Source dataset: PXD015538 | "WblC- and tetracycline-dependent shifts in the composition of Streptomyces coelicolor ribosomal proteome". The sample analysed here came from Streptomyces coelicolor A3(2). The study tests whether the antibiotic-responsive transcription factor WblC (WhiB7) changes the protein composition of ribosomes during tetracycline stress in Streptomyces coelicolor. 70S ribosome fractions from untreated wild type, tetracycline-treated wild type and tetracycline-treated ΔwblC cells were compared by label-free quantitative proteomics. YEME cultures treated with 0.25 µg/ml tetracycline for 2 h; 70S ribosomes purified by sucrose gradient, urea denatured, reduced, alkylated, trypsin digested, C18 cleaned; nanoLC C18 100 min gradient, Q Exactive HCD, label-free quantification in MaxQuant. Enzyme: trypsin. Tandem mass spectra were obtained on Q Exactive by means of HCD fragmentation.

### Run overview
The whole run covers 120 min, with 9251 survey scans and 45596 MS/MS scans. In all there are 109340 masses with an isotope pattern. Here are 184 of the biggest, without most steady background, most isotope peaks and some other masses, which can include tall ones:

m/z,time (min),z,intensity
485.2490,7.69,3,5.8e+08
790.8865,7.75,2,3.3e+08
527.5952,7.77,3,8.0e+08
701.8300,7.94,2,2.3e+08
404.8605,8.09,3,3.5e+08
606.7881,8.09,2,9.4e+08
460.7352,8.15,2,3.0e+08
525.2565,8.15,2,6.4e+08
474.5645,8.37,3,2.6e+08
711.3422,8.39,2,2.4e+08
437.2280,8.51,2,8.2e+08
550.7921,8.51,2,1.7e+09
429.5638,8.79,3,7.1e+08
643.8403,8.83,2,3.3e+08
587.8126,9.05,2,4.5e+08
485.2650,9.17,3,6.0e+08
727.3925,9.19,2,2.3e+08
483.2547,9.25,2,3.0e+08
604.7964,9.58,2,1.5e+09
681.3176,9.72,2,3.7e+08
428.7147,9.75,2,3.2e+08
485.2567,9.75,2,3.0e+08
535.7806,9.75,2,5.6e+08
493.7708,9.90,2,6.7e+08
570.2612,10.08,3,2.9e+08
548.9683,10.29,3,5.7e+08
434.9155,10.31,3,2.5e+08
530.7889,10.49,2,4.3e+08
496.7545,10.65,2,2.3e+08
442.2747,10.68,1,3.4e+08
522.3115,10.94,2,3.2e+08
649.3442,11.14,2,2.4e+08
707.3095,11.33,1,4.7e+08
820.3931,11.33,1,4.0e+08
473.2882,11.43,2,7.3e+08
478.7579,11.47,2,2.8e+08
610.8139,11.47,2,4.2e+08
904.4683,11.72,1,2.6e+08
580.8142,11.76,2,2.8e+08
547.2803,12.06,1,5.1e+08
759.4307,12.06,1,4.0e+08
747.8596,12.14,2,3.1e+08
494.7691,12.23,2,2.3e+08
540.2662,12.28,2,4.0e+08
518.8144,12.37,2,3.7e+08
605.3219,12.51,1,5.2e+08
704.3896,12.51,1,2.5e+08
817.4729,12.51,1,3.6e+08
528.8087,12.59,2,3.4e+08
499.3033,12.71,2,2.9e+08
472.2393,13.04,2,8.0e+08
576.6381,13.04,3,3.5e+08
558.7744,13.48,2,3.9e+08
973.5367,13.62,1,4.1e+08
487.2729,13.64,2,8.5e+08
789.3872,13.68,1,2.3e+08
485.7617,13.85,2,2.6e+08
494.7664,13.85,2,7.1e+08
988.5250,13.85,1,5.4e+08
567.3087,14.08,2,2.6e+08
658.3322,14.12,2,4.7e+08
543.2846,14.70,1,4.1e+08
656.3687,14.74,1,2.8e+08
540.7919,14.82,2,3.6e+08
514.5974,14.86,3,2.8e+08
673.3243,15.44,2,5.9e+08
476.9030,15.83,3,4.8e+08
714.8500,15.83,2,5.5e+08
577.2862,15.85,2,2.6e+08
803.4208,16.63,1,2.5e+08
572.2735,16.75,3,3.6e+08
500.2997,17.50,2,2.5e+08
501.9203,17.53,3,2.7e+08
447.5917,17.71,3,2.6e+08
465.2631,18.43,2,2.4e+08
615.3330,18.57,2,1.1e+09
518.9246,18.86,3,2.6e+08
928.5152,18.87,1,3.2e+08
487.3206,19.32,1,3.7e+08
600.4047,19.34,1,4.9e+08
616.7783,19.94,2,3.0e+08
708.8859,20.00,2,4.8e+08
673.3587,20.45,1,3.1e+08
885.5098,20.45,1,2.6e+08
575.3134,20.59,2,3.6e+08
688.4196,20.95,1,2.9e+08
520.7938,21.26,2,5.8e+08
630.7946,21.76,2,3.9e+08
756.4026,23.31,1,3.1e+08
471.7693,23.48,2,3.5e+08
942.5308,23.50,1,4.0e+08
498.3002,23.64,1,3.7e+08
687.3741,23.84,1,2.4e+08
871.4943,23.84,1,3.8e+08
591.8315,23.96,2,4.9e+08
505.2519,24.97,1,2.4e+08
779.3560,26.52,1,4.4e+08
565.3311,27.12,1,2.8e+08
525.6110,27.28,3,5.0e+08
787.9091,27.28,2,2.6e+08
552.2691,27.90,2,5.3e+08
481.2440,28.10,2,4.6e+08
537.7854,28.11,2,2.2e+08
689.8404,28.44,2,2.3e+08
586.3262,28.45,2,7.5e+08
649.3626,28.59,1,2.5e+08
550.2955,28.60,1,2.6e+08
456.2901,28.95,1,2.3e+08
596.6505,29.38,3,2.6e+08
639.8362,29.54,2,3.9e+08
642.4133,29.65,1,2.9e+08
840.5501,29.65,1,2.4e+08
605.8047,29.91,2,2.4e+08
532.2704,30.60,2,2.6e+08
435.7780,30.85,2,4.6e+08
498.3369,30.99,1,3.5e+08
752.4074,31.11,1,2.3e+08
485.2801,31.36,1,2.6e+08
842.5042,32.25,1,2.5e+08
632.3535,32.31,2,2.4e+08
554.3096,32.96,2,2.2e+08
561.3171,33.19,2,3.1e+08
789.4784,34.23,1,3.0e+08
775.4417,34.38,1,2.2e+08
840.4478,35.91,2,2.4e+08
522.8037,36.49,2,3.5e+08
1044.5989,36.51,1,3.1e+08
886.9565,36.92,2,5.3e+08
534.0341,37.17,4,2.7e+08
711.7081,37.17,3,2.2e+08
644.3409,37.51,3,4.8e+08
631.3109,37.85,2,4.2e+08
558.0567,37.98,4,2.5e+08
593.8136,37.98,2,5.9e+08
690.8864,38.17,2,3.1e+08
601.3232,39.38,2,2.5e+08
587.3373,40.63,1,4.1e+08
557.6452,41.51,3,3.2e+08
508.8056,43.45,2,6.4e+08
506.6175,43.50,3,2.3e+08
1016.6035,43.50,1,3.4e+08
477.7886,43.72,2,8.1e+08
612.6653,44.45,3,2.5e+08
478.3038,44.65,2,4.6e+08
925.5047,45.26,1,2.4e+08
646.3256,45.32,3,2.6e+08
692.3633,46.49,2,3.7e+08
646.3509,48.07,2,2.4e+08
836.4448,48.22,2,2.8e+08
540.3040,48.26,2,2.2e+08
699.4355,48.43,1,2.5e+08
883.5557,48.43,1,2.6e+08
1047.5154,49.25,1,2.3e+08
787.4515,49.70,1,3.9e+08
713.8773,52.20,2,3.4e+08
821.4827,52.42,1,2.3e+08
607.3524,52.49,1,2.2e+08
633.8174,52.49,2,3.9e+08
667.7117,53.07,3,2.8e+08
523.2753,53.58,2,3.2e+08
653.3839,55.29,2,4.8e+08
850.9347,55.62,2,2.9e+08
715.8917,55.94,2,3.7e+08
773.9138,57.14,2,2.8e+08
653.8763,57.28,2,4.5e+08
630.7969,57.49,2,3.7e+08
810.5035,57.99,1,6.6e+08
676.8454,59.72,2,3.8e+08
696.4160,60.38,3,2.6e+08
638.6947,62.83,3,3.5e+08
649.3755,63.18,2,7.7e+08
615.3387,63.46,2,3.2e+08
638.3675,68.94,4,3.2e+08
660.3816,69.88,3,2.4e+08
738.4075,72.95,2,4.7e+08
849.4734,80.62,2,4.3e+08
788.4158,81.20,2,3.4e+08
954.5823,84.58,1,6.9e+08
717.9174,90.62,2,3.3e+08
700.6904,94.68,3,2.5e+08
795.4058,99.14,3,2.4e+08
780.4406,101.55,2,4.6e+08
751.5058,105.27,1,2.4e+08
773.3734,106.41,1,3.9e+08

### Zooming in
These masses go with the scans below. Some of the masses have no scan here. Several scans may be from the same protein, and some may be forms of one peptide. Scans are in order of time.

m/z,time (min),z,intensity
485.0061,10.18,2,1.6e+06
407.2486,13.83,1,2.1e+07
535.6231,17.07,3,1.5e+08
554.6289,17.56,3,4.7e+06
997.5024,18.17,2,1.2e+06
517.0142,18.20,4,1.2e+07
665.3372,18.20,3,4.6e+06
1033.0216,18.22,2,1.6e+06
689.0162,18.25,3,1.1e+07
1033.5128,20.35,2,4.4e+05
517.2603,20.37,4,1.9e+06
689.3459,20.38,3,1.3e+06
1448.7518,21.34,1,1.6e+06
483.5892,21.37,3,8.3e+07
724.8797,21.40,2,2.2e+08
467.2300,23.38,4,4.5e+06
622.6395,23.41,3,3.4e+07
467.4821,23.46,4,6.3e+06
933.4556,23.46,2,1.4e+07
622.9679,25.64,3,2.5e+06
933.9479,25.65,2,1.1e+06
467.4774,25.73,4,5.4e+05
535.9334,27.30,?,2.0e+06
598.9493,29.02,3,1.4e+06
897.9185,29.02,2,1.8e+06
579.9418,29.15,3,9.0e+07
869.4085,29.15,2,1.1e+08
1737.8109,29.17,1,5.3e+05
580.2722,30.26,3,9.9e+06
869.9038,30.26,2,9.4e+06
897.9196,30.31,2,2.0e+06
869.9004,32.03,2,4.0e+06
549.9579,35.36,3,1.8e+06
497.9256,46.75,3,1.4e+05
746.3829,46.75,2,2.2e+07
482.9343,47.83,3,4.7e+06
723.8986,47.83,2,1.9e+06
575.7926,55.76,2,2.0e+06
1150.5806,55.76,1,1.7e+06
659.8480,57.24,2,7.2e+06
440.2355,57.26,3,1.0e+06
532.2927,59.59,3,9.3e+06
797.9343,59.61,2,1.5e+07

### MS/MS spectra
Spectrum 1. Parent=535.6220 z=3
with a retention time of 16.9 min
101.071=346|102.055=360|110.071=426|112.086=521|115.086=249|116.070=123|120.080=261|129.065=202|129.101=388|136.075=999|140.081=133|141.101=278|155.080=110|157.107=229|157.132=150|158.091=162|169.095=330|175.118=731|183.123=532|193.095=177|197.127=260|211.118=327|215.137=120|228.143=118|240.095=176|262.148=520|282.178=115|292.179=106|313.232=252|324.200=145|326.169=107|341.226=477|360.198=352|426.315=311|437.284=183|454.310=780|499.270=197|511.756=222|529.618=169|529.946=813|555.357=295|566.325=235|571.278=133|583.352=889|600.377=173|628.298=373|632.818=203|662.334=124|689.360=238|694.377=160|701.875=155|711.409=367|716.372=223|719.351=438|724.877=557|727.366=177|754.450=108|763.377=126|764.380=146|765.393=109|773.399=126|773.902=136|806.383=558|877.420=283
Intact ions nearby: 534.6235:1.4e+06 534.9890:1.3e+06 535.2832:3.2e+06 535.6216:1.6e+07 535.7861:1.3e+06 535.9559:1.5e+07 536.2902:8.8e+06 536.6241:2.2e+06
Best match: RAILEQASGYRGQR (confidence 99%)
Protein: Large ribosomal subunit protein bL20 (rplT, O88058)
Annotated peaks:
imm. Q: 101.071
imm. E: 102.055
imm. R-NH3: 112.086
imm. Y: 136.075
y1-H2O: 157.107
y1-NH3: 158.091
y1: 175.118
b2-NH3: 211.118
b2: 228.143
b5²⁺: 292.179
a3: 313.232
b3-NH3: 324.200
b3: 341.226
y3: 360.198
a4: 426.315
b4-NH3: 437.284
b4: 454.310
y4-NH3: 499.270
y9²⁺: 511.756
p-H2O³⁺: 529.618
p-NH3³⁺: 529.946
a5: 555.357
b5-NH3: 566.325
b5: 583.352
y11²⁺: 632.818
y5-NH3: 662.334
y12²⁺: 689.360
b6-NH3: 694.377
b6: 711.409
y13-NH3²⁺: 716.372
y6-NH3: 719.351
y13²⁺: 724.877
y7-NH3: 806.383
y8-NH3: 877.420

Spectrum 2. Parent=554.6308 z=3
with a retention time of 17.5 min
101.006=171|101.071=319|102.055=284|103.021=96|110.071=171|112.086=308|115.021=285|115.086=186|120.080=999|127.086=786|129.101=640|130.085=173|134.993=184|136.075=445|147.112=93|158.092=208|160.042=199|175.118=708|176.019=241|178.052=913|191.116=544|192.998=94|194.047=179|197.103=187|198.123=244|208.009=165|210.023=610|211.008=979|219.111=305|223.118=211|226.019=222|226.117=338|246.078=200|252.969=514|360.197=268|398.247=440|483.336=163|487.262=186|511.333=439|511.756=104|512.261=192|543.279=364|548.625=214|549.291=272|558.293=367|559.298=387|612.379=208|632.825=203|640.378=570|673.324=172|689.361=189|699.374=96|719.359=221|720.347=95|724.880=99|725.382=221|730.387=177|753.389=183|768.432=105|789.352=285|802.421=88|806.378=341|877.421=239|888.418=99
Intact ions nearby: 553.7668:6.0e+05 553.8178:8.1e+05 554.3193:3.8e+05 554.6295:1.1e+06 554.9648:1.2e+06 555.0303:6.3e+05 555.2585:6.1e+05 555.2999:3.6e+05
Against scan 1, the neutral mass is about 57.03 Da heavier. Recurring here: that scan's y1, y3, y9²⁺, y11²⁺, y12²⁺ and y13²⁺. Moved by the same mass: scan 1's b3 to 398.247, b4 to 511.333, b5 to 640.378, b6 to 768.432.
Best match: (+57.02)-RAILEQASGYRGQR (confidence 75%)
Protein: Large ribosomal subunit protein bL20 (rplT, O88058), if the peptide is right
Annotated peaks:
imm. Q: 101.071
imm. E: 102.055
imm. R-NH3: 112.086
imm. Y: 136.075
y1-NH3: 158.092
y1: 175.118
b3-NH3²⁺: 191.116
y3: 360.197
b3: 398.247
a4: 483.336
b4: 511.333
y9²⁺: 511.756
p-H2O³⁺: 548.625
a5: 612.379
y11²⁺: 632.825
b5: 640.378
y12²⁺: 689.361
y6-NH3: 719.359
y13²⁺: 724.880
b6: 768.432
y7-NH3: 806.378
y8-NH3: 877.421

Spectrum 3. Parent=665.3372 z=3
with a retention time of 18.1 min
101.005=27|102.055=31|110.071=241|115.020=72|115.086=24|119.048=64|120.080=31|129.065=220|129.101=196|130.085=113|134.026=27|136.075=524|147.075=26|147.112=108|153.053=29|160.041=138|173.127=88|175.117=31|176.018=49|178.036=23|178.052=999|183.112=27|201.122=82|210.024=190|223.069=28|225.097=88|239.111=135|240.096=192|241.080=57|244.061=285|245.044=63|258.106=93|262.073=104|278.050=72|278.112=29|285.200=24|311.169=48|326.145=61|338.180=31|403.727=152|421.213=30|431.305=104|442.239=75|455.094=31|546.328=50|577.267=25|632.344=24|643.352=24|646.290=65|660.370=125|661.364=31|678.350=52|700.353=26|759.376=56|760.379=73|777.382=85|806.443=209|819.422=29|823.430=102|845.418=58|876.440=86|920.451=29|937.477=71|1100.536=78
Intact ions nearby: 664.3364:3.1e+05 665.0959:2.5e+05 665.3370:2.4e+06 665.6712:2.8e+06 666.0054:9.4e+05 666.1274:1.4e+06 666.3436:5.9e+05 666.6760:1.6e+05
Best match: EQVTHSLVYNYNDRKK (confidence 99%)
Protein: Large ribosomal subunit protein bL20 (rplT, O88058)
Annotated peaks:
a1: 102.055
imm. H: 110.071
y1-H2O: 129.101
y1-NH3: 130.085
imm. Y: 136.075
y1: 147.112
b2-H2O: 240.096
b2-NH3: 241.080
b2: 258.106
internal THS: 326.145
internal VTH: 338.180
y3: 431.305
y4: 546.328
b5-H2O: 577.267
y5-NH3: 643.352
y5: 660.370
y11²⁺: 700.353
y12-NH3²⁺: 760.379
b7-H2O: 777.382
y13²⁺: 819.422
y6: 823.430
b8-H2O: 876.440
y7-NH3: 920.451
y7: 937.477
y8: 1100.536

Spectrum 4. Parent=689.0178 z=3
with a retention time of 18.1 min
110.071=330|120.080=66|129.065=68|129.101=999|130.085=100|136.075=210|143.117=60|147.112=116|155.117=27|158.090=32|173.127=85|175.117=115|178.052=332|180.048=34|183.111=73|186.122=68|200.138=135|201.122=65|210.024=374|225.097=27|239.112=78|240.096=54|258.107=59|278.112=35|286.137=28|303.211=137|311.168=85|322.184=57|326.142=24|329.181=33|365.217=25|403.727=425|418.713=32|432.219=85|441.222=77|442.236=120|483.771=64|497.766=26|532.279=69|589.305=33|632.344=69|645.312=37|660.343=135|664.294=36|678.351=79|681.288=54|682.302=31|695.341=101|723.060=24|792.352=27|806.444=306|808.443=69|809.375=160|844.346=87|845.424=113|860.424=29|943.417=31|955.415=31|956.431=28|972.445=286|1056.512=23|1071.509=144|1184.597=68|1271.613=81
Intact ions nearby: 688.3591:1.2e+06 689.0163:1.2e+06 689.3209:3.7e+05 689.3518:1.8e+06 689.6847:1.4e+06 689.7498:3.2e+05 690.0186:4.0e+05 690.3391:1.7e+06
Best match: AKEQVTHSLVYNYNDRK (confidence 99%)
Protein: Large ribosomal subunit protein bL20 (rplT, O88058)
Annotated peaks:
imm. H: 110.071
y1-H2O: 129.101
y1-NH3: 130.085
imm. Y: 136.075
y1: 147.112
b2-NH3: 183.111
b2: 200.138
y2: 303.211
b3-H2O: 311.168
internal THS: 326.142
b3: 329.181
b8-H2O²⁺: 432.219
b8²⁺: 441.222
b9²⁺: 497.766
y4: 532.279
y5: 695.341
y6-NH3: 792.352
y6: 809.375
y14-NH3²⁺: 860.424
y7-NH3: 955.415
y7: 972.445
y8: 1071.509
y9: 1184.597
y10: 1271.613

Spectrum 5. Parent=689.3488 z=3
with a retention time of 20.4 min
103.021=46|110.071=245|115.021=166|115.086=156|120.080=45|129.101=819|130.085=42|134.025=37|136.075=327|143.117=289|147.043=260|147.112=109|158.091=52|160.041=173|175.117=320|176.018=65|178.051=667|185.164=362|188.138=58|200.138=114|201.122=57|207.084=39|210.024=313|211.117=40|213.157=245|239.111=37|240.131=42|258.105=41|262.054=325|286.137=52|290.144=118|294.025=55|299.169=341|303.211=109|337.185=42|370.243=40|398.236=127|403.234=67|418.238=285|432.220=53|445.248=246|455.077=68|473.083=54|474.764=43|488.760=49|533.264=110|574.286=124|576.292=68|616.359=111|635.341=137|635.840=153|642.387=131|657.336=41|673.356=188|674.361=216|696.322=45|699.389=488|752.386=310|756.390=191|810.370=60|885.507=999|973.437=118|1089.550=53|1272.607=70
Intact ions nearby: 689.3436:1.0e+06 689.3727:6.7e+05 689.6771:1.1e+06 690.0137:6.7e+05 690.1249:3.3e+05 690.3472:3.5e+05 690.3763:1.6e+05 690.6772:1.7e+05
Against scan 4, this peptide measures about 0.99 Da heavier. Recurring here: scan 4's b2, y1 and y2. Moved by the same mass: scan 4's y4 to 533.264, y5 to 696.322, y6 to 810.370, y7 to 973.437, y10 to 1272.607.
Best match: AKEQVTHSLVYNYN(+0.98)DRK (confidence 90%)
Protein: Large ribosomal subunit protein bL20 (rplT, O88058)
Annotated peaks:
imm. H: 110.071
y1-H2O: 129.101
y1-NH3: 130.085
imm. Y: 136.075
y1: 147.112
b2: 200.138
y2: 303.211
y3: 418.238
b8-H2O²⁺: 432.220
b9-H2O²⁺: 488.760
y4: 533.264
y5: 696.322
y6: 810.370
y7: 973.437
y10: 1272.607

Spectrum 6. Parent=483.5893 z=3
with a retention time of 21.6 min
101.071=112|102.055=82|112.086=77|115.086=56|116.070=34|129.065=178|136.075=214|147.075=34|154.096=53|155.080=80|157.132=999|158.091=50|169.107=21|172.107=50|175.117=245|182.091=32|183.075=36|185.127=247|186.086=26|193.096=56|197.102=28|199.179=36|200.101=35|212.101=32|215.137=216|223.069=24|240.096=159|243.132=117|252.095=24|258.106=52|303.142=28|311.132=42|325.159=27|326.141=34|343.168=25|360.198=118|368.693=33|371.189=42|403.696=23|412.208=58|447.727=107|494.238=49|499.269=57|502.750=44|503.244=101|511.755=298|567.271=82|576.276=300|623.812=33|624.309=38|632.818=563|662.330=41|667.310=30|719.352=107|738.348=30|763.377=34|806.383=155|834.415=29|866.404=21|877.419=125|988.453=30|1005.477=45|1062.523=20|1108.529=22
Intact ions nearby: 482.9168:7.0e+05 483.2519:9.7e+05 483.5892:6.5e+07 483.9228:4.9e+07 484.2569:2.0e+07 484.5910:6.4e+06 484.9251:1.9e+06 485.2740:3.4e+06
Relative to scan 1, the neutral mass is about 156.10 Da lighter. Shared peaks include that scan's y1, y3, y9²⁺ and y11²⁺. Moved by the same mass: scan 1's b3 to 185.127 (b2 here).
Best match: AILEQASGYRGQR (confidence 99%)
Protein: Large ribosomal subunit protein bL20 (rplT, O88058)
Annotated peaks:
imm. Q: 101.071
imm. E: 102.055
imm. R-NH3: 112.086
imm. Y: 136.075
a2: 157.132
y1-NH3: 158.091
internal QA-CO: 172.107
y1: 175.117
b2: 185.127
internal GQ: 186.086
internal QA: 200.101
internal LE-CO: 215.137
internal EQ-H2O: 240.096
internal LE: 243.132
internal EQ: 258.106
y3-NH3: 343.168
y3: 360.198
y6²⁺: 368.693
internal LEQ: 371.189
y7-NH3²⁺: 403.696
y7²⁺: 412.208
y8²⁺: 447.727
y4-NH3: 499.269
y9-H2O²⁺: 502.750
y9-NH3²⁺: 503.244
y9²⁺: 511.755
y10-H2O²⁺: 567.271
y10²⁺: 576.276
y11-H2O²⁺: 623.812
y11-NH3²⁺: 624.309
y11²⁺: 632.818
y5-NH3: 662.330
y6-NH3: 719.352
y7-NH3: 806.383
y8-NH3: 877.419
y9-NH3: 1005.477

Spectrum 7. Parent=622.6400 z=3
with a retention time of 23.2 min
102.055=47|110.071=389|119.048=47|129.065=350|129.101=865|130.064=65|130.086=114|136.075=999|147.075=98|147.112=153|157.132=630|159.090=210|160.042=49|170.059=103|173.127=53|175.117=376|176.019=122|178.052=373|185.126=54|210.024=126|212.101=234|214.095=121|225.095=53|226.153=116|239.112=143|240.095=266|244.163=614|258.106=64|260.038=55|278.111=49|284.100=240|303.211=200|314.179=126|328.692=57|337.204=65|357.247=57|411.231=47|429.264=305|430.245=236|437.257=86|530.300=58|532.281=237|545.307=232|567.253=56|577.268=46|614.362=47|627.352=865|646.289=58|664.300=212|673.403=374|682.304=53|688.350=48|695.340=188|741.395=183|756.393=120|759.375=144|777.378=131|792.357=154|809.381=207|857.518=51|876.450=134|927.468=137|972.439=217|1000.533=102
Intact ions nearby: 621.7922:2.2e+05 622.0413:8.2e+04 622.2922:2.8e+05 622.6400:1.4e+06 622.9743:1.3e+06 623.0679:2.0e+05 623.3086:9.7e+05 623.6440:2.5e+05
Compared with scan 3, this peptide measures about 128.09 Da lighter. The peaks in common include scan 3's b2 and y1. Moved by the same mass: scan 3's y3 to 303.211 (y2 here), y5 to 532.281 (y4 here), y6 to 695.340 (y5 here), y7 to 809.381 (y6 here), y8 to 972.439 (y7 here).
Best match: EQVTHSLVYNYNDRK (confidence 99%)
Protein: Large ribosomal subunit protein bL20 (rplT, O88058)
Annotated peaks:
a1: 102.055
imm. H: 110.071
y1-H2O: 129.101
y1-NH3: 130.086
imm. Y: 136.075
y1: 147.112
b2-H2O: 240.095
b2: 258.106
y2: 303.211
y4: 532.281
b5-H2O: 577.268
b6-H2O: 664.300
b6: 682.304
y5: 695.340
b7-H2O: 777.378
y6-NH3: 792.357
y6: 809.381
b8-H2O: 876.450
y7: 972.439

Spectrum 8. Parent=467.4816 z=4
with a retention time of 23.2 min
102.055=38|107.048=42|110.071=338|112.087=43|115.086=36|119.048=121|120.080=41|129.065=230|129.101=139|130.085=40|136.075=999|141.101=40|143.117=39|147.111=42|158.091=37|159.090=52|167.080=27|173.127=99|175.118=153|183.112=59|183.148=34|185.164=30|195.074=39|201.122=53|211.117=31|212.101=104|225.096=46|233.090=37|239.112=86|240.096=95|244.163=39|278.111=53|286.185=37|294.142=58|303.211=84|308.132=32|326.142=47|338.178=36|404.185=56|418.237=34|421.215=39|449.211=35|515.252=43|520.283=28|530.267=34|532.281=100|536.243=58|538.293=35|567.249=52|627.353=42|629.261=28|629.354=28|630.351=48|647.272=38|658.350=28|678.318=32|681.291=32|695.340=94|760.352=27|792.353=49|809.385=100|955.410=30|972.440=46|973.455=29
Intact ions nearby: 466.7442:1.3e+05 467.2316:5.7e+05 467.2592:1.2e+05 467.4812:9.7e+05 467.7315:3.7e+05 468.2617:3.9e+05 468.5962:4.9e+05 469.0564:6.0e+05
Best match: EQVTHSLVYNYNDRK picked at isotope +1 (confidence 99%)
Protein: Large ribosomal subunit protein bL20 (rplT, O88058)
Annotated peaks:
a1: 102.055
imm. H: 110.071
imm. R-NH3: 112.087
y1-H2O: 129.101
y1-NH3: 130.085
imm. Y: 136.075
y1: 147.111
internal VT-CO: 173.127
internal VT-H2O: 183.112
internal VT: 201.122
internal TH-CO: 211.117
internal HS: 225.096
internal TH: 239.112
b2-H2O: 240.096
internal YN: 278.111
y2-NH3: 286.185
y2: 303.211
internal THS-H2O: 308.132
internal THS: 326.142
internal VTH: 338.178
y3: 418.237
y4-NH3: 515.252
y4: 532.281
y5-NH3: 678.318
y5: 695.340
y6-NH3: 792.353
y6: 809.385
y7-NH3: 955.410
y7: 972.440

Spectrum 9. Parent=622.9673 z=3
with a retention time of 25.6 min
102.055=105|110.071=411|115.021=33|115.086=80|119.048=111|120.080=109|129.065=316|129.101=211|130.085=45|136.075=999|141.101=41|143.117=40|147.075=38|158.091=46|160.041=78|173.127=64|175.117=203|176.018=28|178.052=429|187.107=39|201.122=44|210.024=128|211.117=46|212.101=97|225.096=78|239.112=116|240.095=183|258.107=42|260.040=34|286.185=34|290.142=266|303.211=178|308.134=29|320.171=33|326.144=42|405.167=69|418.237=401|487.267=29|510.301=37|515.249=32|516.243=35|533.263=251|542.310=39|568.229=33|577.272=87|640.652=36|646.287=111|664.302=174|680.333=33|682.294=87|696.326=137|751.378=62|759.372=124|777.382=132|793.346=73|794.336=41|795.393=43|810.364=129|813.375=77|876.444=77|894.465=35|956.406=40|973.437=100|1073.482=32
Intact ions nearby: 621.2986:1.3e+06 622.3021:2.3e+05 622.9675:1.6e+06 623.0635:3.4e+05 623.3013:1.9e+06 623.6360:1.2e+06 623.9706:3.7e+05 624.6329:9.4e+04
Against scan 7, the neutral mass is about 0.98 Da heavier. Recurring here: scan 7's b2 and y2. Shifted by that mass: that scan's y4 to 533.263, y5 to 696.326, y6 to 810.364, y7 to 973.437.
Best match: EQVTHSLVYNYN(+0.98)DRK (confidence 99%)
Protein: Large ribosomal subunit protein bL20 (rplT, O88058)
Annotated peaks:
a1: 102.055
imm. H: 110.071
y1-H2O: 129.101
y1-NH3: 130.085
imm. Y: 136.075
internal VT-CO: 173.127
internal VT: 201.122
internal TH-CO: 211.117
internal HS: 225.096
internal TH: 239.112
b2-H2O: 240.095
b2: 258.107
y2-NH3: 286.185
y2: 303.211
internal THS-H2O: 308.134
internal THS: 326.144
y3: 418.237
y4-H2O: 515.249
y4: 533.263
b5-H2O: 577.272
b6-H2O: 664.302
y5: 696.326
b7-H2O: 777.382
y6-NH3: 793.346
b7: 795.393
y6: 810.364
b8-H2O: 876.444
b8: 894.465
y7-NH3: 956.406
y7: 973.437

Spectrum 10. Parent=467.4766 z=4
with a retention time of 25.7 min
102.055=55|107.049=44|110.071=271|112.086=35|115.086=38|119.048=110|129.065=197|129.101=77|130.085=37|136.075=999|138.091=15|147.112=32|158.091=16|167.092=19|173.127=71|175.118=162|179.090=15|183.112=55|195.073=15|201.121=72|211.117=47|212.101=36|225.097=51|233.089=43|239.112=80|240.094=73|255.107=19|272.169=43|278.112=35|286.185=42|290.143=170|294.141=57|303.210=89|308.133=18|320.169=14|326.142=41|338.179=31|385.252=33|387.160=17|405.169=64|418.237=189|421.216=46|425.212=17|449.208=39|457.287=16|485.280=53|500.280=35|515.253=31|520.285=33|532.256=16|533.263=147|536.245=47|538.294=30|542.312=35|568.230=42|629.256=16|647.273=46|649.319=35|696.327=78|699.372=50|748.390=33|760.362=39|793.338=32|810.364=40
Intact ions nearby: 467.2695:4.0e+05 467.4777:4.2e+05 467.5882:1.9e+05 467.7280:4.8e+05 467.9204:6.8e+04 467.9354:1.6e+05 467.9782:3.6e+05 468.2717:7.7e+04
The same neutral mass as scan 9, at another charge and at about the same time. Recurring here: scan 9's y2, y3, y4, y5 and y6.
Best match: EQVTHSLVYNYN(+0.98)DRK (confidence 90%)
Protein: Large ribosomal subunit protein bL20 (rplT, O88058)
Annotated peaks:
a1: 102.055
imm. H: 110.071
imm. R-NH3: 112.086
y1-H2O: 129.101
y1-NH3: 130.085
imm. Y: 136.075
y1: 147.112
internal VT-CO: 173.127
internal VT-H2O: 183.112
internal VT: 201.121
internal TH-CO: 211.117
internal HS: 225.097
internal TH: 239.112
b2-H2O: 240.094
internal YN: 278.112
y2-NH3: 286.185
y2: 303.210
internal THS-H2O: 308.133
internal VTH-H2O: 320.169
internal THS: 326.142
internal VTH: 338.179
internal N(+0.98)DR: 387.160
y3: 418.237
internal VTHS: 425.212
y4-H2O: 515.253
y4: 533.263
y5: 696.327
y6-NH3: 793.338
y6: 810.364

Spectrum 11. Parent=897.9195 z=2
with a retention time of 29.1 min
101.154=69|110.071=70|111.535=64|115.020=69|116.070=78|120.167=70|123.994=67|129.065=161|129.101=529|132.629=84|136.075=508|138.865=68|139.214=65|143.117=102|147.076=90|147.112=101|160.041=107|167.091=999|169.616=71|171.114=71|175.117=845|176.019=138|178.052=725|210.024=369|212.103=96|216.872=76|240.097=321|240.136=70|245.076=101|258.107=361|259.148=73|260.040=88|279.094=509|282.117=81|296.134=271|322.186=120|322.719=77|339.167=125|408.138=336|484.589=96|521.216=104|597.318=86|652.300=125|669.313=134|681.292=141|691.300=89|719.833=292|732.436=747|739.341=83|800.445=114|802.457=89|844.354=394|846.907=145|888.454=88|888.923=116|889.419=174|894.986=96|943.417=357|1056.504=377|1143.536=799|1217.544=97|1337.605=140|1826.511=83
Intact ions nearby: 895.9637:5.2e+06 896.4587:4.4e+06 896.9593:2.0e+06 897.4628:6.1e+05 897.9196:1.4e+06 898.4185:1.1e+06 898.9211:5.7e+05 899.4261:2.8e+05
Best match: EQVTH(+57.02)SLVYNYNDR (confidence 90%)
Protein: Large ribosomal subunit protein bL20 (rplT, O88058)
Annotated peaks:
imm. H: 110.071
imm. Y: 136.075
y1: 175.117
b2-H2O: 240.097
b2: 258.107
internal H(+57.02)S: 282.117
internal TH(+57.02): 296.134
b3-H2O: 339.167
b5: 652.300
y10²⁺: 669.313
y5: 681.292
y11²⁺: 719.833
y6: 844.354
y7: 943.417
y8: 1056.504
y9: 1143.536
y10: 1337.605

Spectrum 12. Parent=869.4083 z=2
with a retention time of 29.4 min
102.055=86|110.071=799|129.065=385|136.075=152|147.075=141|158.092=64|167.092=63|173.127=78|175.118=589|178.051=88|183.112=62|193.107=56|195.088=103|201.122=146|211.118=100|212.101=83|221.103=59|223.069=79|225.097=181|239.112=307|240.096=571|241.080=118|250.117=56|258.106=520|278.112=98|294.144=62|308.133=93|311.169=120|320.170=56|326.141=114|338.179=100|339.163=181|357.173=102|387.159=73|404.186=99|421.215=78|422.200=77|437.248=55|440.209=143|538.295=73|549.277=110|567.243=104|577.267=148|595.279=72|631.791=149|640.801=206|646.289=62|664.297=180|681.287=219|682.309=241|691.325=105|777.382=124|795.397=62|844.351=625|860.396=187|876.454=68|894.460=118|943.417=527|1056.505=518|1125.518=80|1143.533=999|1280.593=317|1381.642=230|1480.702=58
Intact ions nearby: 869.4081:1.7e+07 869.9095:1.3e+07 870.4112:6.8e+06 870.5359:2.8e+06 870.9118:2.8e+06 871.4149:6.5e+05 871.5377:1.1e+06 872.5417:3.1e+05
Against scan 11, this peptide measures about 57.02 Da lighter. Recurring here: that scan's b2, y1, y5, y6, y7, y8 and y9. Shifted by that mass, divided by the ion's charge: that scan's b5 to 595.279, y10 to 1280.593, y10²⁺ to 640.801, y11²⁺ to 691.325.
Best match: EQVTHSLVYNYNDR (confidence 99%)
Protein: Large ribosomal subunit protein bL20 (rplT, O88058)
Annotated peaks:
a1: 102.055
imm. H: 110.071
imm. Y: 136.075
y1-NH3: 158.092
internal VT-CO: 173.127
y1: 175.118
internal VT-H2O: 183.112
internal VT: 201.122
internal TH-CO: 211.118
internal TH-H2O: 221.103
internal HS: 225.097
internal TH: 239.112
b2-H2O: 240.096
b2-NH3: 241.080
internal YN-CO: 250.117
b2: 258.106
internal YN: 278.112
internal THS-H2O: 308.133
internal VTH-H2O: 320.170
internal THS: 326.141
internal VTH: 338.179
b3-H2O: 339.163
b3: 357.173
y3-NH3: 387.159
y3: 404.186
internal HSLV: 437.248
b4-H2O: 440.209
y4: 567.243
b5-H2O: 577.267
b5: 595.279
y10-H2O²⁺: 631.791
y10²⁺: 640.801
b6-H2O: 664.297
y5: 681.287
b6: 682.309
y11²⁺: 691.325
b7-H2O: 777.382
b7: 795.397
y6: 844.351
p-H2O²⁺: 860.396
b8-H2O: 876.454
b8: 894.460
y7: 943.417
y8: 1056.505
y9-H2O: 1125.518
y9: 1143.533
y10: 1280.593
y11: 1381.642
y12: 1480.702

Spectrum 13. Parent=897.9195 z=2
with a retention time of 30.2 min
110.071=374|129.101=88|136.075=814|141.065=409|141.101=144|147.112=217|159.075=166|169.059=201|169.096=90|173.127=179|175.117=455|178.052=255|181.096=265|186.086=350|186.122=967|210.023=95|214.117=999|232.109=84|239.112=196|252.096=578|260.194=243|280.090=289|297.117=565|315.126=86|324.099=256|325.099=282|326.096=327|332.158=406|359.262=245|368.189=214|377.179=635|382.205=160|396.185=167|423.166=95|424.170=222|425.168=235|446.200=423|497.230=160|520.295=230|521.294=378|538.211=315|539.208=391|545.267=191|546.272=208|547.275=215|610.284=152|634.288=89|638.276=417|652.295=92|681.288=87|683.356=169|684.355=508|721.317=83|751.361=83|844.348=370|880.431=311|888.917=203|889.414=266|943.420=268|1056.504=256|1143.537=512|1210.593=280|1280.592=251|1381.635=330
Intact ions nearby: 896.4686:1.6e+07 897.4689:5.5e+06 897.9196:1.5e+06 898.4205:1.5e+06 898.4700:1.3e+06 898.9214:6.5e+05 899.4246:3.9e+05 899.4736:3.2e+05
Same precursor as scan 11. A modification may sit on another residue here, which would move the fragments between the two sites. Recurring here: that scan's b5, y1, y5, y6, y7, y8 and y9.
Best match: E(+57.02)QVTHSLVYNYNDR (confidence 55%); or (+57.02)-EQVTHSLVYNYNDR (confidence 10%)
Too few site-determining ions to place the modification firmly.
Protein: Large ribosomal subunit protein bL20 (rplT, O88058), if the peptide is right
Annotated peaks for the leading candidate:
imm. H: 110.071
imm. Y: 136.075
a1: 159.075
y1: 175.117
b2-H2O: 297.117
b2: 315.126
internal VYN: 377.179
b3-H2O: 396.185
b4-H2O: 497.230
b5-H2O: 634.288
b5: 652.295
y5: 681.288
b6-H2O: 721.317
y6: 844.348
p-H2O²⁺: 888.917
p-NH3²⁺: 889.414
y7: 943.420
y8: 1056.504
y9: 1143.537
y10: 1280.592
y11: 1381.635

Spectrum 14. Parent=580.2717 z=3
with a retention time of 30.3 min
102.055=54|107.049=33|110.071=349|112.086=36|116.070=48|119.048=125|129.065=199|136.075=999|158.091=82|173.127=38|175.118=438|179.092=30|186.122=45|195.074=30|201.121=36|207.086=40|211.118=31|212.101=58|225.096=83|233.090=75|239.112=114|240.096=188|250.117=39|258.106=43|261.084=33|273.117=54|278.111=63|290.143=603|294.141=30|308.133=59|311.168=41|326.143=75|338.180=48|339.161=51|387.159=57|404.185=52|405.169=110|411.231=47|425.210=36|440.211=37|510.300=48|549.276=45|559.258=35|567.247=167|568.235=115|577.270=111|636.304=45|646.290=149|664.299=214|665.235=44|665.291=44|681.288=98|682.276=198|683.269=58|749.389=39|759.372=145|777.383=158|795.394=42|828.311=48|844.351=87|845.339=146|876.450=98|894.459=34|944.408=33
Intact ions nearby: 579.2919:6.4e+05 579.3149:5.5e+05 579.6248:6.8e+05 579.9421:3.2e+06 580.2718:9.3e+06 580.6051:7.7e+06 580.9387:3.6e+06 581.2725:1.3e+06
Relative to scan 12, the neutral mass is about 0.99 Da heavier. Shared peaks include that scan's b2, b7, b8 and y1. Moved by the same mass: that scan's y3 to 405.169, y4 to 568.235, y5 to 682.276, y6 to 845.339, y7 to 944.408.
Best match: EQVTHSLVYNYN(+0.98)DR (confidence 85%); or EQVTHSLVYN(+0.98)YNDR (confidence 15%)
Too few site-determining ions to place the modification firmly.
Protein: Large ribosomal subunit protein bL20 (rplT, O88058)
Annotated peaks for the leading candidate:
a1: 102.055
imm. H: 110.071
imm. R-NH3: 112.086
imm. Y: 136.075
y1-NH3: 158.091
internal VT-CO: 173.127
y1: 175.118
internal VT: 201.121
internal HS-H2O: 207.086
internal TH-CO: 211.118
internal HS: 225.096
internal TH: 239.112
b2-H2O: 240.096
internal YN-CO: 250.117
b2: 258.106
y2-NH3: 273.117
internal YN: 278.111
y2: 290.143
internal THS-H2O: 308.133
internal THS: 326.143
internal VTH: 338.180
b3-H2O: 339.161
y3-H2O: 387.159
y3: 405.169
internal VTHS: 425.210
b4-H2O: 440.211
y4: 568.235
b5-H2O: 577.270
b6-H2O: 664.299
b6-NH3: 665.291
y5: 682.276
b7-H2O: 777.383
b7: 795.394
y6-NH3: 828.311
y6: 845.339
b8-H2O: 876.450
b8: 894.459
y7: 944.408

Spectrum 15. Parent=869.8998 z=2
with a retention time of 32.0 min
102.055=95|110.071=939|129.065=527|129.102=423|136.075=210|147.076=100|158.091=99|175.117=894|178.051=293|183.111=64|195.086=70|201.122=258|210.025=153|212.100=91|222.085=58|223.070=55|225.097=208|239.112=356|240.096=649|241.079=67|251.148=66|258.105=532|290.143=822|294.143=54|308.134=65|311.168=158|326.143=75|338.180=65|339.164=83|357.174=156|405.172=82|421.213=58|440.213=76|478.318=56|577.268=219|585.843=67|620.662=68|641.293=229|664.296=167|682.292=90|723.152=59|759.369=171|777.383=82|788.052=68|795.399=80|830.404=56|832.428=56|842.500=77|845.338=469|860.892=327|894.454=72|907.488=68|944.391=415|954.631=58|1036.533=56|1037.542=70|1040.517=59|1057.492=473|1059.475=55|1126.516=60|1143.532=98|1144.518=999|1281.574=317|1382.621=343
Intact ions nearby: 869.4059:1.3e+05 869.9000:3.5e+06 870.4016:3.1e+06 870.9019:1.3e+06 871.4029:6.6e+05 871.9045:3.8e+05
Same neutral mass as scan 14, in a different charge state, but 2 min later. Shared peaks include scan 14's b2, b7, b8, y1, y2, y3, y6 and y7.
Best match: EQVTHSLVYNYN(+0.98)DR (confidence 98%)
Protein: Large ribosomal subunit protein bL20 (rplT, O88058)
Annotated peaks:
a1: 102.055
imm. H: 110.071
imm. Y: 136.075
y1-NH3: 158.091
y1: 175.117
internal VT-H2O: 183.111
internal VT: 201.122
internal HS: 225.097
internal TH: 239.112
b2-H2O: 240.096
b2-NH3: 241.079
b2: 258.105
y2: 290.143
internal THS-H2O: 308.134
internal THS: 326.143
internal VTH: 338.180
b3-H2O: 339.164
b3: 357.174
y3: 405.172
b4-H2O: 440.213
b5-H2O: 577.268
y10²⁺: 641.293
b6-H2O: 664.296
b7-H2O: 777.383
b7: 795.399
y6: 845.338
p-H2O²⁺: 860.892
b8: 894.454
y7: 944.391
y8: 1057.492
y9-H2O: 1126.516
y9: 1144.518
y10: 1281.574
y11: 1382.621

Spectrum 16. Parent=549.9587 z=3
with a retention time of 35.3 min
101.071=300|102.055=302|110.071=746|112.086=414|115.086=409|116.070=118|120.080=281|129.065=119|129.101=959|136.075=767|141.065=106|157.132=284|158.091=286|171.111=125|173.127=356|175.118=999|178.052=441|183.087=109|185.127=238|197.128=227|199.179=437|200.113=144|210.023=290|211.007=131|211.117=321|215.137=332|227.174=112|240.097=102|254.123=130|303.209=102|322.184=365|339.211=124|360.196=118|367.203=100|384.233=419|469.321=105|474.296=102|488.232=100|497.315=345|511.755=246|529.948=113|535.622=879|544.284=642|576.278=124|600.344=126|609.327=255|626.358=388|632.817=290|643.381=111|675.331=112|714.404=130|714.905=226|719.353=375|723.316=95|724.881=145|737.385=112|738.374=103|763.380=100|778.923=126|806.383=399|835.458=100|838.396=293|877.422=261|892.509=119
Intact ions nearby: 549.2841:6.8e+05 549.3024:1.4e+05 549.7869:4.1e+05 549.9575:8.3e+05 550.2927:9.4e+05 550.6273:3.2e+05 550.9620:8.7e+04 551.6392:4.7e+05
Best match: (+43.01)-RAILEQASGYRGQR (confidence 40%)
Protein: Large ribosomal subunit protein bL20 (rplT, O88058), if the peptide is right
Annotated peaks:
imm. Q: 101.071
imm. E: 102.055
imm. R-NH3: 112.086
imm. Y: 136.075
y1-NH3: 158.091
y1: 175.118
b1: 200.113
b2-NH3: 254.123
y3: 360.196
b3-NH3: 367.203
b3: 384.233
a4: 469.321
b4: 497.315
y9²⁺: 511.755
p-NH3³⁺: 544.284
y10²⁺: 576.278
b5-NH3: 609.327
b5: 626.358
y11²⁺: 632.817
y6-NH3: 719.353
y13²⁺: 724.881
b13²⁺: 737.385
y7-NH3: 806.383
y8-NH3: 877.422

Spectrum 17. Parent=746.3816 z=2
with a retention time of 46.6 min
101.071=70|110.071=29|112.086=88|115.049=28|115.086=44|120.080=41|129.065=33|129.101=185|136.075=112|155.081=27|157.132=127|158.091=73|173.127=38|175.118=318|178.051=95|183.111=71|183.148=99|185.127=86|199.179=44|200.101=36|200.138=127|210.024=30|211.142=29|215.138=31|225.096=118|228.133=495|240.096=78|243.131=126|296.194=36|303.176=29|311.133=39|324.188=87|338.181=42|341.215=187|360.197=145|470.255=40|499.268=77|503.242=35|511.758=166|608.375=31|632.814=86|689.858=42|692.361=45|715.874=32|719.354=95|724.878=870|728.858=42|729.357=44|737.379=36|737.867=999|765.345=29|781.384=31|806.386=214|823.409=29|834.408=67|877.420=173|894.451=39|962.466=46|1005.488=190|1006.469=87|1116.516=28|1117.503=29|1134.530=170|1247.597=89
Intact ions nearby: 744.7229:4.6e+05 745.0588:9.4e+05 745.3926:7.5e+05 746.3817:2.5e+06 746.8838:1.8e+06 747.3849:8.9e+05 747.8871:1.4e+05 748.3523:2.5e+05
Against scan 6, this peptide measures about 43.00 Da heavier. Recurring here: scan 6's y1, y3, y9²⁺ and y11²⁺. Moved by the same mass: that scan's b2 to 228.133.
Best match: (+43.01)-AILEQASGYRGQR (confidence 90%)
Protein: Large ribosomal subunit protein bL20 (rplT, O88058)
Annotated peaks:
imm. Q: 101.071
imm. R-NH3: 112.086
b1: 115.049
imm. Y: 136.075
y1-NH3: 158.091
y1: 175.118
internal QA: 200.101
a2: 200.138
internal LE-CO: 215.138
b2: 228.133
internal LE: 243.131
y2: 303.176
b3: 341.215
y3: 360.197
b4: 470.255
y4-NH3: 499.268
y9-NH3²⁺: 503.242
y9²⁺: 511.758
y11²⁺: 632.814
y6-NH3: 719.354
p-H2O²⁺: 737.379
p-NH3²⁺: 737.867
y7-NH3: 806.386
y7: 823.409
y8-NH3: 877.420
y8: 894.451
y9-NH3: 1005.488
y10-NH3: 1134.530
y11-NH3: 1247.597

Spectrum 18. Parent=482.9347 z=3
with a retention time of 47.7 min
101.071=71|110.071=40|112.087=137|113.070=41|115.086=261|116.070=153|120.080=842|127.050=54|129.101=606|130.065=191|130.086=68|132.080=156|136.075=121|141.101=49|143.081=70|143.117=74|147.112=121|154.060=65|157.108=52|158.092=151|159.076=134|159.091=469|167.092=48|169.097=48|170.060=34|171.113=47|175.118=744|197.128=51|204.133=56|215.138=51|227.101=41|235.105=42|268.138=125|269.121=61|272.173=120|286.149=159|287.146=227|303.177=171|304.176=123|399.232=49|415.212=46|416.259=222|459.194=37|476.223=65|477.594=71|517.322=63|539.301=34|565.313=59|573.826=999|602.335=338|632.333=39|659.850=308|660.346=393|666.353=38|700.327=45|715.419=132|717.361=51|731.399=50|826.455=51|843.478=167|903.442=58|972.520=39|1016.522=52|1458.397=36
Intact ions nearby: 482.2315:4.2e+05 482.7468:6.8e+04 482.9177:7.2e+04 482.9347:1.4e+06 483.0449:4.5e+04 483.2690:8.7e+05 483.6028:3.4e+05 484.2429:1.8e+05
Best match: KGDFRQLWIQR (confidence 99%)
Protein: Large ribosomal subunit protein bL20 (rplT, O88058)
Annotated peaks:
imm. Q: 101.071
imm. R-NH3: 112.087
imm. F: 120.080
y1-H2O: 157.108
y1-NH3: 158.092
imm. W: 159.091
b2-NH3: 169.097
y1: 175.118
y2-NH3: 286.149
y2: 303.177
internal FR: 304.176
y3-NH3: 399.232
y3: 416.259
internal GDFR: 476.223
y8-NH3²⁺: 565.313
y8²⁺: 573.826
y4: 602.335
y10²⁺: 659.850
y10²⁺ M+1: 660.346
y5: 715.419
y6-NH3: 826.455
y6: 843.478

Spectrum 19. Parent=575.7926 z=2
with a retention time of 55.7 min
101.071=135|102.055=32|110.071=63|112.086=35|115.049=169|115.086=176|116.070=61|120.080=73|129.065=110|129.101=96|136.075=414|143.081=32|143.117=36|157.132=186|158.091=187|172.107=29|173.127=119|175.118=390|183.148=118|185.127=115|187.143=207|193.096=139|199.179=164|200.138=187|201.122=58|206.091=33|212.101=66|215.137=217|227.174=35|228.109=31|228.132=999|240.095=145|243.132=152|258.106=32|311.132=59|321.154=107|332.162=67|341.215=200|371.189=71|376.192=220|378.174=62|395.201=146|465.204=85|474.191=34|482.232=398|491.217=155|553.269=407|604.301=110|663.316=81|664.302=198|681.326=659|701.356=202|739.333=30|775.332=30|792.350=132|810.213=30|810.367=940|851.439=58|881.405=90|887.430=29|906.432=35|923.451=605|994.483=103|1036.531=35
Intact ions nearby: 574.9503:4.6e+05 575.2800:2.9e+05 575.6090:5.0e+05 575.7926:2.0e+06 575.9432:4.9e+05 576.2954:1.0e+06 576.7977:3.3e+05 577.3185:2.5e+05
Compared with scan 17, the neutral mass is about 341.18 Da lighter. Shared peaks include that scan's b1, b2, b3 and y1. Shifted by that mass: that scan's y7 to 482.232 (y4 here), y8 to 553.269 (y5 here).
Best match: (+43.01)-AILEQASGYR (confidence 90%)
Protein: Large ribosomal subunit protein bL20 (rplT, O88058)
Annotated peaks:
imm. Q: 101.071
imm. E: 102.055
imm. R-NH3: 112.086
b1: 115.049
imm. Y: 136.075
y1-NH3: 158.091
y1: 175.118
internal IL-CO: 199.179
a2: 200.138
internal LE-CO: 215.137
internal IL: 227.174
b2: 228.132
internal EQ-H2O: 240.095
internal LE: 243.132
internal EQ: 258.106
y2-NH3: 321.154
y6-H2O²⁺: 332.162
b3: 341.215
internal LEQ: 371.189
y3-NH3: 378.174
y3: 395.201
y4-NH3: 465.204
y4: 482.232
y5: 553.269
y6-H2O: 663.316
y6-NH3: 664.302
y6: 681.326
y7-H2O: 792.350
y7: 810.367
y8-NH3: 906.432
y8: 923.451
y9: 1036.531

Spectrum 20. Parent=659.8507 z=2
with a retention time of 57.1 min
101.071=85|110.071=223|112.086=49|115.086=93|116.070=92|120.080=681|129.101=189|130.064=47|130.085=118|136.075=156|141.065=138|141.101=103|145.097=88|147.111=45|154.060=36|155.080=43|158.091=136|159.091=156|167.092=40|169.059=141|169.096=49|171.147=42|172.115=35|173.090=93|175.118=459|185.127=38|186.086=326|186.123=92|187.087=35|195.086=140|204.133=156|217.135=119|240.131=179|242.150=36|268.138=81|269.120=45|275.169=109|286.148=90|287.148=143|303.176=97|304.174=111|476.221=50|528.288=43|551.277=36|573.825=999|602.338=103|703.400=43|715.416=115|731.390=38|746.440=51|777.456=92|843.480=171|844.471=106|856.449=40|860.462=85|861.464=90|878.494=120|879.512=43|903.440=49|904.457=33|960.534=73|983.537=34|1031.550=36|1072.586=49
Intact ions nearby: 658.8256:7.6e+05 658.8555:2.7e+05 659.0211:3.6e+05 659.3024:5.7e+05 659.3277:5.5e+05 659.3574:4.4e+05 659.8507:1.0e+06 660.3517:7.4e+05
Relative to scan 18, this peptide measures about 128.10 Da lighter. Shared peaks include scan 18's y1, y2, y4, y5, y6 and y8²⁺.
Best match: GDFRQLWIQR (confidence 99%)
Protein: Large ribosomal subunit protein bL20 (rplT, O88058)
Annotated peaks:
imm. Q: 101.071
imm. R-NH3: 112.086
imm. F: 120.080
y1-NH3: 158.091
imm. W: 159.091
y1: 175.118
internal QL: 242.150
y2-NH3: 286.148
y2: 303.176
internal FR: 304.174
b4: 476.221
y8²⁺: 573.825
y4: 602.338
y5: 715.416
y6: 843.480
b7: 903.440

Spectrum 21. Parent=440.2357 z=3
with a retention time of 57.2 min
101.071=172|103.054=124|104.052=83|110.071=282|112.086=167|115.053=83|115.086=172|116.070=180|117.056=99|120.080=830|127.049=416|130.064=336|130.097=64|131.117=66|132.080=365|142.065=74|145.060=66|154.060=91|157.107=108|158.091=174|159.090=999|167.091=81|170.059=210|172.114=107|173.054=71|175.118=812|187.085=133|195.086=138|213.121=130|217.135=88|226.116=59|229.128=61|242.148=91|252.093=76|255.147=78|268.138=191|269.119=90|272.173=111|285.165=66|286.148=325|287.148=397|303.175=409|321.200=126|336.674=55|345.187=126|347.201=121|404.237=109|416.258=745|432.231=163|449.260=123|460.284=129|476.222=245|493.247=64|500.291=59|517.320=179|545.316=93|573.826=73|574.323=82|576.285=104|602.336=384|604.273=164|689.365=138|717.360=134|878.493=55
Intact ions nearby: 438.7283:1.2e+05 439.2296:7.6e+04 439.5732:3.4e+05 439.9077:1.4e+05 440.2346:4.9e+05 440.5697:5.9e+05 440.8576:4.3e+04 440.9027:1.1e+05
The same neutral mass as scan 20, at another charge and at about the same time. Recurring here: that scan's b4, y1, y2, y4 and y8²⁺.
Best match: GDFRQLWIQR (confidence 99%)
Protein: Large ribosomal subunit protein bL20 (rplT, O88058)
Annotated peaks:
imm. Q: 101.071
imm. R-NH3: 112.086
imm. F: 120.080
a2: 145.060
y1-H2O: 157.107
y1-NH3: 158.091
imm. W: 159.090
b2: 173.054
y1: 175.118
internal QL: 242.148
y2-H2O: 285.165
y2-NH3: 286.148
y2: 303.175
y3: 416.258
internal FRQ: 432.231
b4: 476.222
y7²⁺: 500.291
internal FRQL: 545.316
y8²⁺: 573.826
y8²⁺ M+1: 574.323
a5: 576.285
y4: 602.336
b5: 604.273
a6: 689.365
b6: 717.360

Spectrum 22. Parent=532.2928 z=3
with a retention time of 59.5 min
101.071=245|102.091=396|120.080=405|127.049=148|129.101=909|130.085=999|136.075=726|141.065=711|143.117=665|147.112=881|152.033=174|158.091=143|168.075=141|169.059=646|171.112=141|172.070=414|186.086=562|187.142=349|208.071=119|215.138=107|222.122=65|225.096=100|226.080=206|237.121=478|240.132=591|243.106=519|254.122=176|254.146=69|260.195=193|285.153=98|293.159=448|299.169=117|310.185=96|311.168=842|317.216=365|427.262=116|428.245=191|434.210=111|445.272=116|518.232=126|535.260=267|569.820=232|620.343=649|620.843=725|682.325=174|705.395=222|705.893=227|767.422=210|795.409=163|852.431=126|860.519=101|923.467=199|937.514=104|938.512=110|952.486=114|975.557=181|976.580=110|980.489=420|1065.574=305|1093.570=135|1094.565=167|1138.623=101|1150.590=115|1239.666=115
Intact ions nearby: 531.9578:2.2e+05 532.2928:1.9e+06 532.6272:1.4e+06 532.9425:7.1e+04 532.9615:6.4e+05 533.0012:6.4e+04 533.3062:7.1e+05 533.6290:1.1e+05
Best match: ANGITYNRFIQGLK (confidence 99%)
Protein: Large ribosomal subunit protein bL20 (rplT, O88058)
Annotated peaks:
imm. Q: 101.071
imm. F: 120.080
y1-H2O: 129.101
y1-NH3: 130.085
imm. Y: 136.075
internal GI-CO: 143.117
y1: 147.112
a2: 158.091
b2-H2O: 168.075
b2-NH3: 169.059
internal GI: 171.112
internal NG: 172.070
b2: 186.086
internal IT-CO: 187.142
internal IT: 215.138
b3-H2O: 225.096
b3-NH3: 226.080
b3: 243.106
y2: 260.195
internal NGI: 285.153
internal IQG: 299.169
y3: 317.216
y4-H2O: 427.262
y4-NH3: 428.245
internal YNR: 434.210
y4: 445.272
internal TYNR: 535.260
y9²⁺: 569.820
y10²⁺: 620.343
y10²⁺ M+1: 620.843
y12²⁺: 705.395
y12²⁺ M+1: 705.893
y8: 975.557
y9: 1138.623
b10: 1150.590
y10: 1239.666

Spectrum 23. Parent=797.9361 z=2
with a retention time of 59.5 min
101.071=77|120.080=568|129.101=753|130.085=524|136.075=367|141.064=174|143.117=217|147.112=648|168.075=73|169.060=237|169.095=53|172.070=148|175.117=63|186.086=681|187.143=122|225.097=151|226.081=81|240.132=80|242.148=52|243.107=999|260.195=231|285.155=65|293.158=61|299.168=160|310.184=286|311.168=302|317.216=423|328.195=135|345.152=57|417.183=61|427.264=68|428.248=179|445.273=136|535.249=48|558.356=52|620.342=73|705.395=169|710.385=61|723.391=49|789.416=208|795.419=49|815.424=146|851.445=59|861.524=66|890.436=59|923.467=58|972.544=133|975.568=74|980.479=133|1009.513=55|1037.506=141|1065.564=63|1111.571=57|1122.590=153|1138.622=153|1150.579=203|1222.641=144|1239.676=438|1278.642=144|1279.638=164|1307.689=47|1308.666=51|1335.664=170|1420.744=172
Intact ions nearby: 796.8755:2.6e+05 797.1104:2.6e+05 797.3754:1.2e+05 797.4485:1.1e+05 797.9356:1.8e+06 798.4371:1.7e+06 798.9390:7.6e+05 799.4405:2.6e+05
Same neutral mass as scan 22, in a different charge state and at about the same time. Shared peaks include that scan's y2, y3, y4, y8, y9, y10, y10²⁺ and y12²⁺.
Best match: ANGITYNRFIQGLK (confidence 99%)
Protein: Large ribosomal subunit protein bL20 (rplT, O88058)
Annotated peaks:
imm. Q: 101.071
imm. F: 120.080
y1-H2O: 129.101
y1-NH3: 130.085
imm. Y: 136.075
y1: 147.112
b2-H2O: 168.075
b2-NH3: 169.060
internal NG: 172.070
b2: 186.086
b3-H2O: 225.097
b3-NH3: 226.081
internal IQ: 242.148
b3: 243.107
y2: 260.195
internal NGI: 285.155
internal IQG: 299.168
y3: 317.216
y4-H2O: 427.264
y4-NH3: 428.248
y4: 445.273
y5: 558.356
y10²⁺: 620.342
y12²⁺: 705.395
p-NH3²⁺: 789.416
y7: 861.524
b8: 890.436
y8: 975.568
a9: 1009.513
b9: 1037.506
a10: 1122.590
y9: 1138.622
b10: 1150.579
y10-NH3: 1222.641
y10: 1239.676
b11: 1278.642
b11 M+1: 1279.638
b12: 1335.664

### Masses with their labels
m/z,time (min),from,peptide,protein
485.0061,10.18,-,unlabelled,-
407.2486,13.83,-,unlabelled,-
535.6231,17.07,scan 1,RAILEQASGYRGQR,rplT
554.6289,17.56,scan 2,(+57.02)-RAILEQASGYRGQR (uncertain),"rplT, if the peptide is right"
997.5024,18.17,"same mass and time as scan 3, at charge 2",EQVTHSLVYNYNDRKK,rplT
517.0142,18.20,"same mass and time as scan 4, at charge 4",AKEQVTHSLVYNYNDRK,rplT
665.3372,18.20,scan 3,EQVTHSLVYNYNDRKK,rplT
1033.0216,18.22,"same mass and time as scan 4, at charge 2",AKEQVTHSLVYNYNDRK,rplT
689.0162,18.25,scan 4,AKEQVTHSLVYNYNDRK,rplT
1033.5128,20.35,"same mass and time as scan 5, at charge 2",AKEQVTHSLVYNYN(+0.98)DRK,rplT
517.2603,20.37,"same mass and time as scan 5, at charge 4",AKEQVTHSLVYNYN(+0.98)DRK,rplT
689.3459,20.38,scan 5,AKEQVTHSLVYNYN(+0.98)DRK,rplT
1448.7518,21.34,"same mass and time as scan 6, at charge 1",AILEQASGYRGQR,rplT
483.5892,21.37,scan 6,AILEQASGYRGQR,rplT
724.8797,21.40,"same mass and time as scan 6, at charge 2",AILEQASGYRGQR,rplT
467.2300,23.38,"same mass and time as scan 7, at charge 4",EQVTHSLVYNYNDRK,rplT
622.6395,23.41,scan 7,EQVTHSLVYNYNDRK,rplT
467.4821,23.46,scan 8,EQVTHSLVYNYNDRK picked at isotope +1,rplT
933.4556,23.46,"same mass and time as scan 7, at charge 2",EQVTHSLVYNYNDRK,rplT
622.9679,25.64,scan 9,EQVTHSLVYNYN(+0.98)DRK,rplT
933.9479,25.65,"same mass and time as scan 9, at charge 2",EQVTHSLVYNYN(+0.98)DRK,rplT
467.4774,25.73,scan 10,EQVTHSLVYNYN(+0.98)DRK,rplT
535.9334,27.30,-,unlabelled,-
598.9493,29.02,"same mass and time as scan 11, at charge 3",EQVTH(+57.02)SLVYNYNDR,rplT
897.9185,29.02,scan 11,EQVTH(+57.02)SLVYNYNDR,rplT
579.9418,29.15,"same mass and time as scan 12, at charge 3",EQVTHSLVYNYNDR,rplT
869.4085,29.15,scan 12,EQVTHSLVYNYNDR,rplT
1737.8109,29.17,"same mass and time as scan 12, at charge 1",EQVTHSLVYNYNDR,rplT
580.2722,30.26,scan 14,EQVTHSLVYNYN(+0.98)DR (site uncertain),rplT
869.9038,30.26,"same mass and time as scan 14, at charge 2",EQVTHSLVYNYN(+0.98)DR (site uncertain),rplT
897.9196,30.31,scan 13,E(+57.02)QVTHSLVYNYNDR (uncertain),"rplT, if the peptide is right"
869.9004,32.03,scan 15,EQVTHSLVYNYN(+0.98)DR,rplT
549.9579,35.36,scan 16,(+43.01)-RAILEQASGYRGQR (only a guess),"rplT, if the peptide is right"
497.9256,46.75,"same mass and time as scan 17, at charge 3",(+43.01)-AILEQASGYRGQR,rplT
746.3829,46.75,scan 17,(+43.01)-AILEQASGYRGQR,rplT
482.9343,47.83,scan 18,KGDFRQLWIQR,rplT
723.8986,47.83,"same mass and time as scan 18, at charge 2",KGDFRQLWIQR,rplT
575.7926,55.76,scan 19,(+43.01)-AILEQASGYR,rplT
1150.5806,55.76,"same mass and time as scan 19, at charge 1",(+43.01)-AILEQASGYR,rplT
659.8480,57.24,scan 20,GDFRQLWIQR,rplT
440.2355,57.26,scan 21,GDFRQLWIQR,rplT
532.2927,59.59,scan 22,ANGITYNRFIQGLK,rplT
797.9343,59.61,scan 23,ANGITYNRFIQGLK,rplT

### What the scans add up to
- Scans 1, 3, 4, 5, 6, 7, 8, 9, 10, 11, 12, 14, 15, 17, 18, 19, 20, 21, 22 and 23: 10 peptides of Large ribosomal subunit protein bL20 (rplT, O88058). These scans cover residues 15-28, 35-52, 54-64 and 71-84 of its 127 residues. Scans 2, 13 and 16 may belong here too.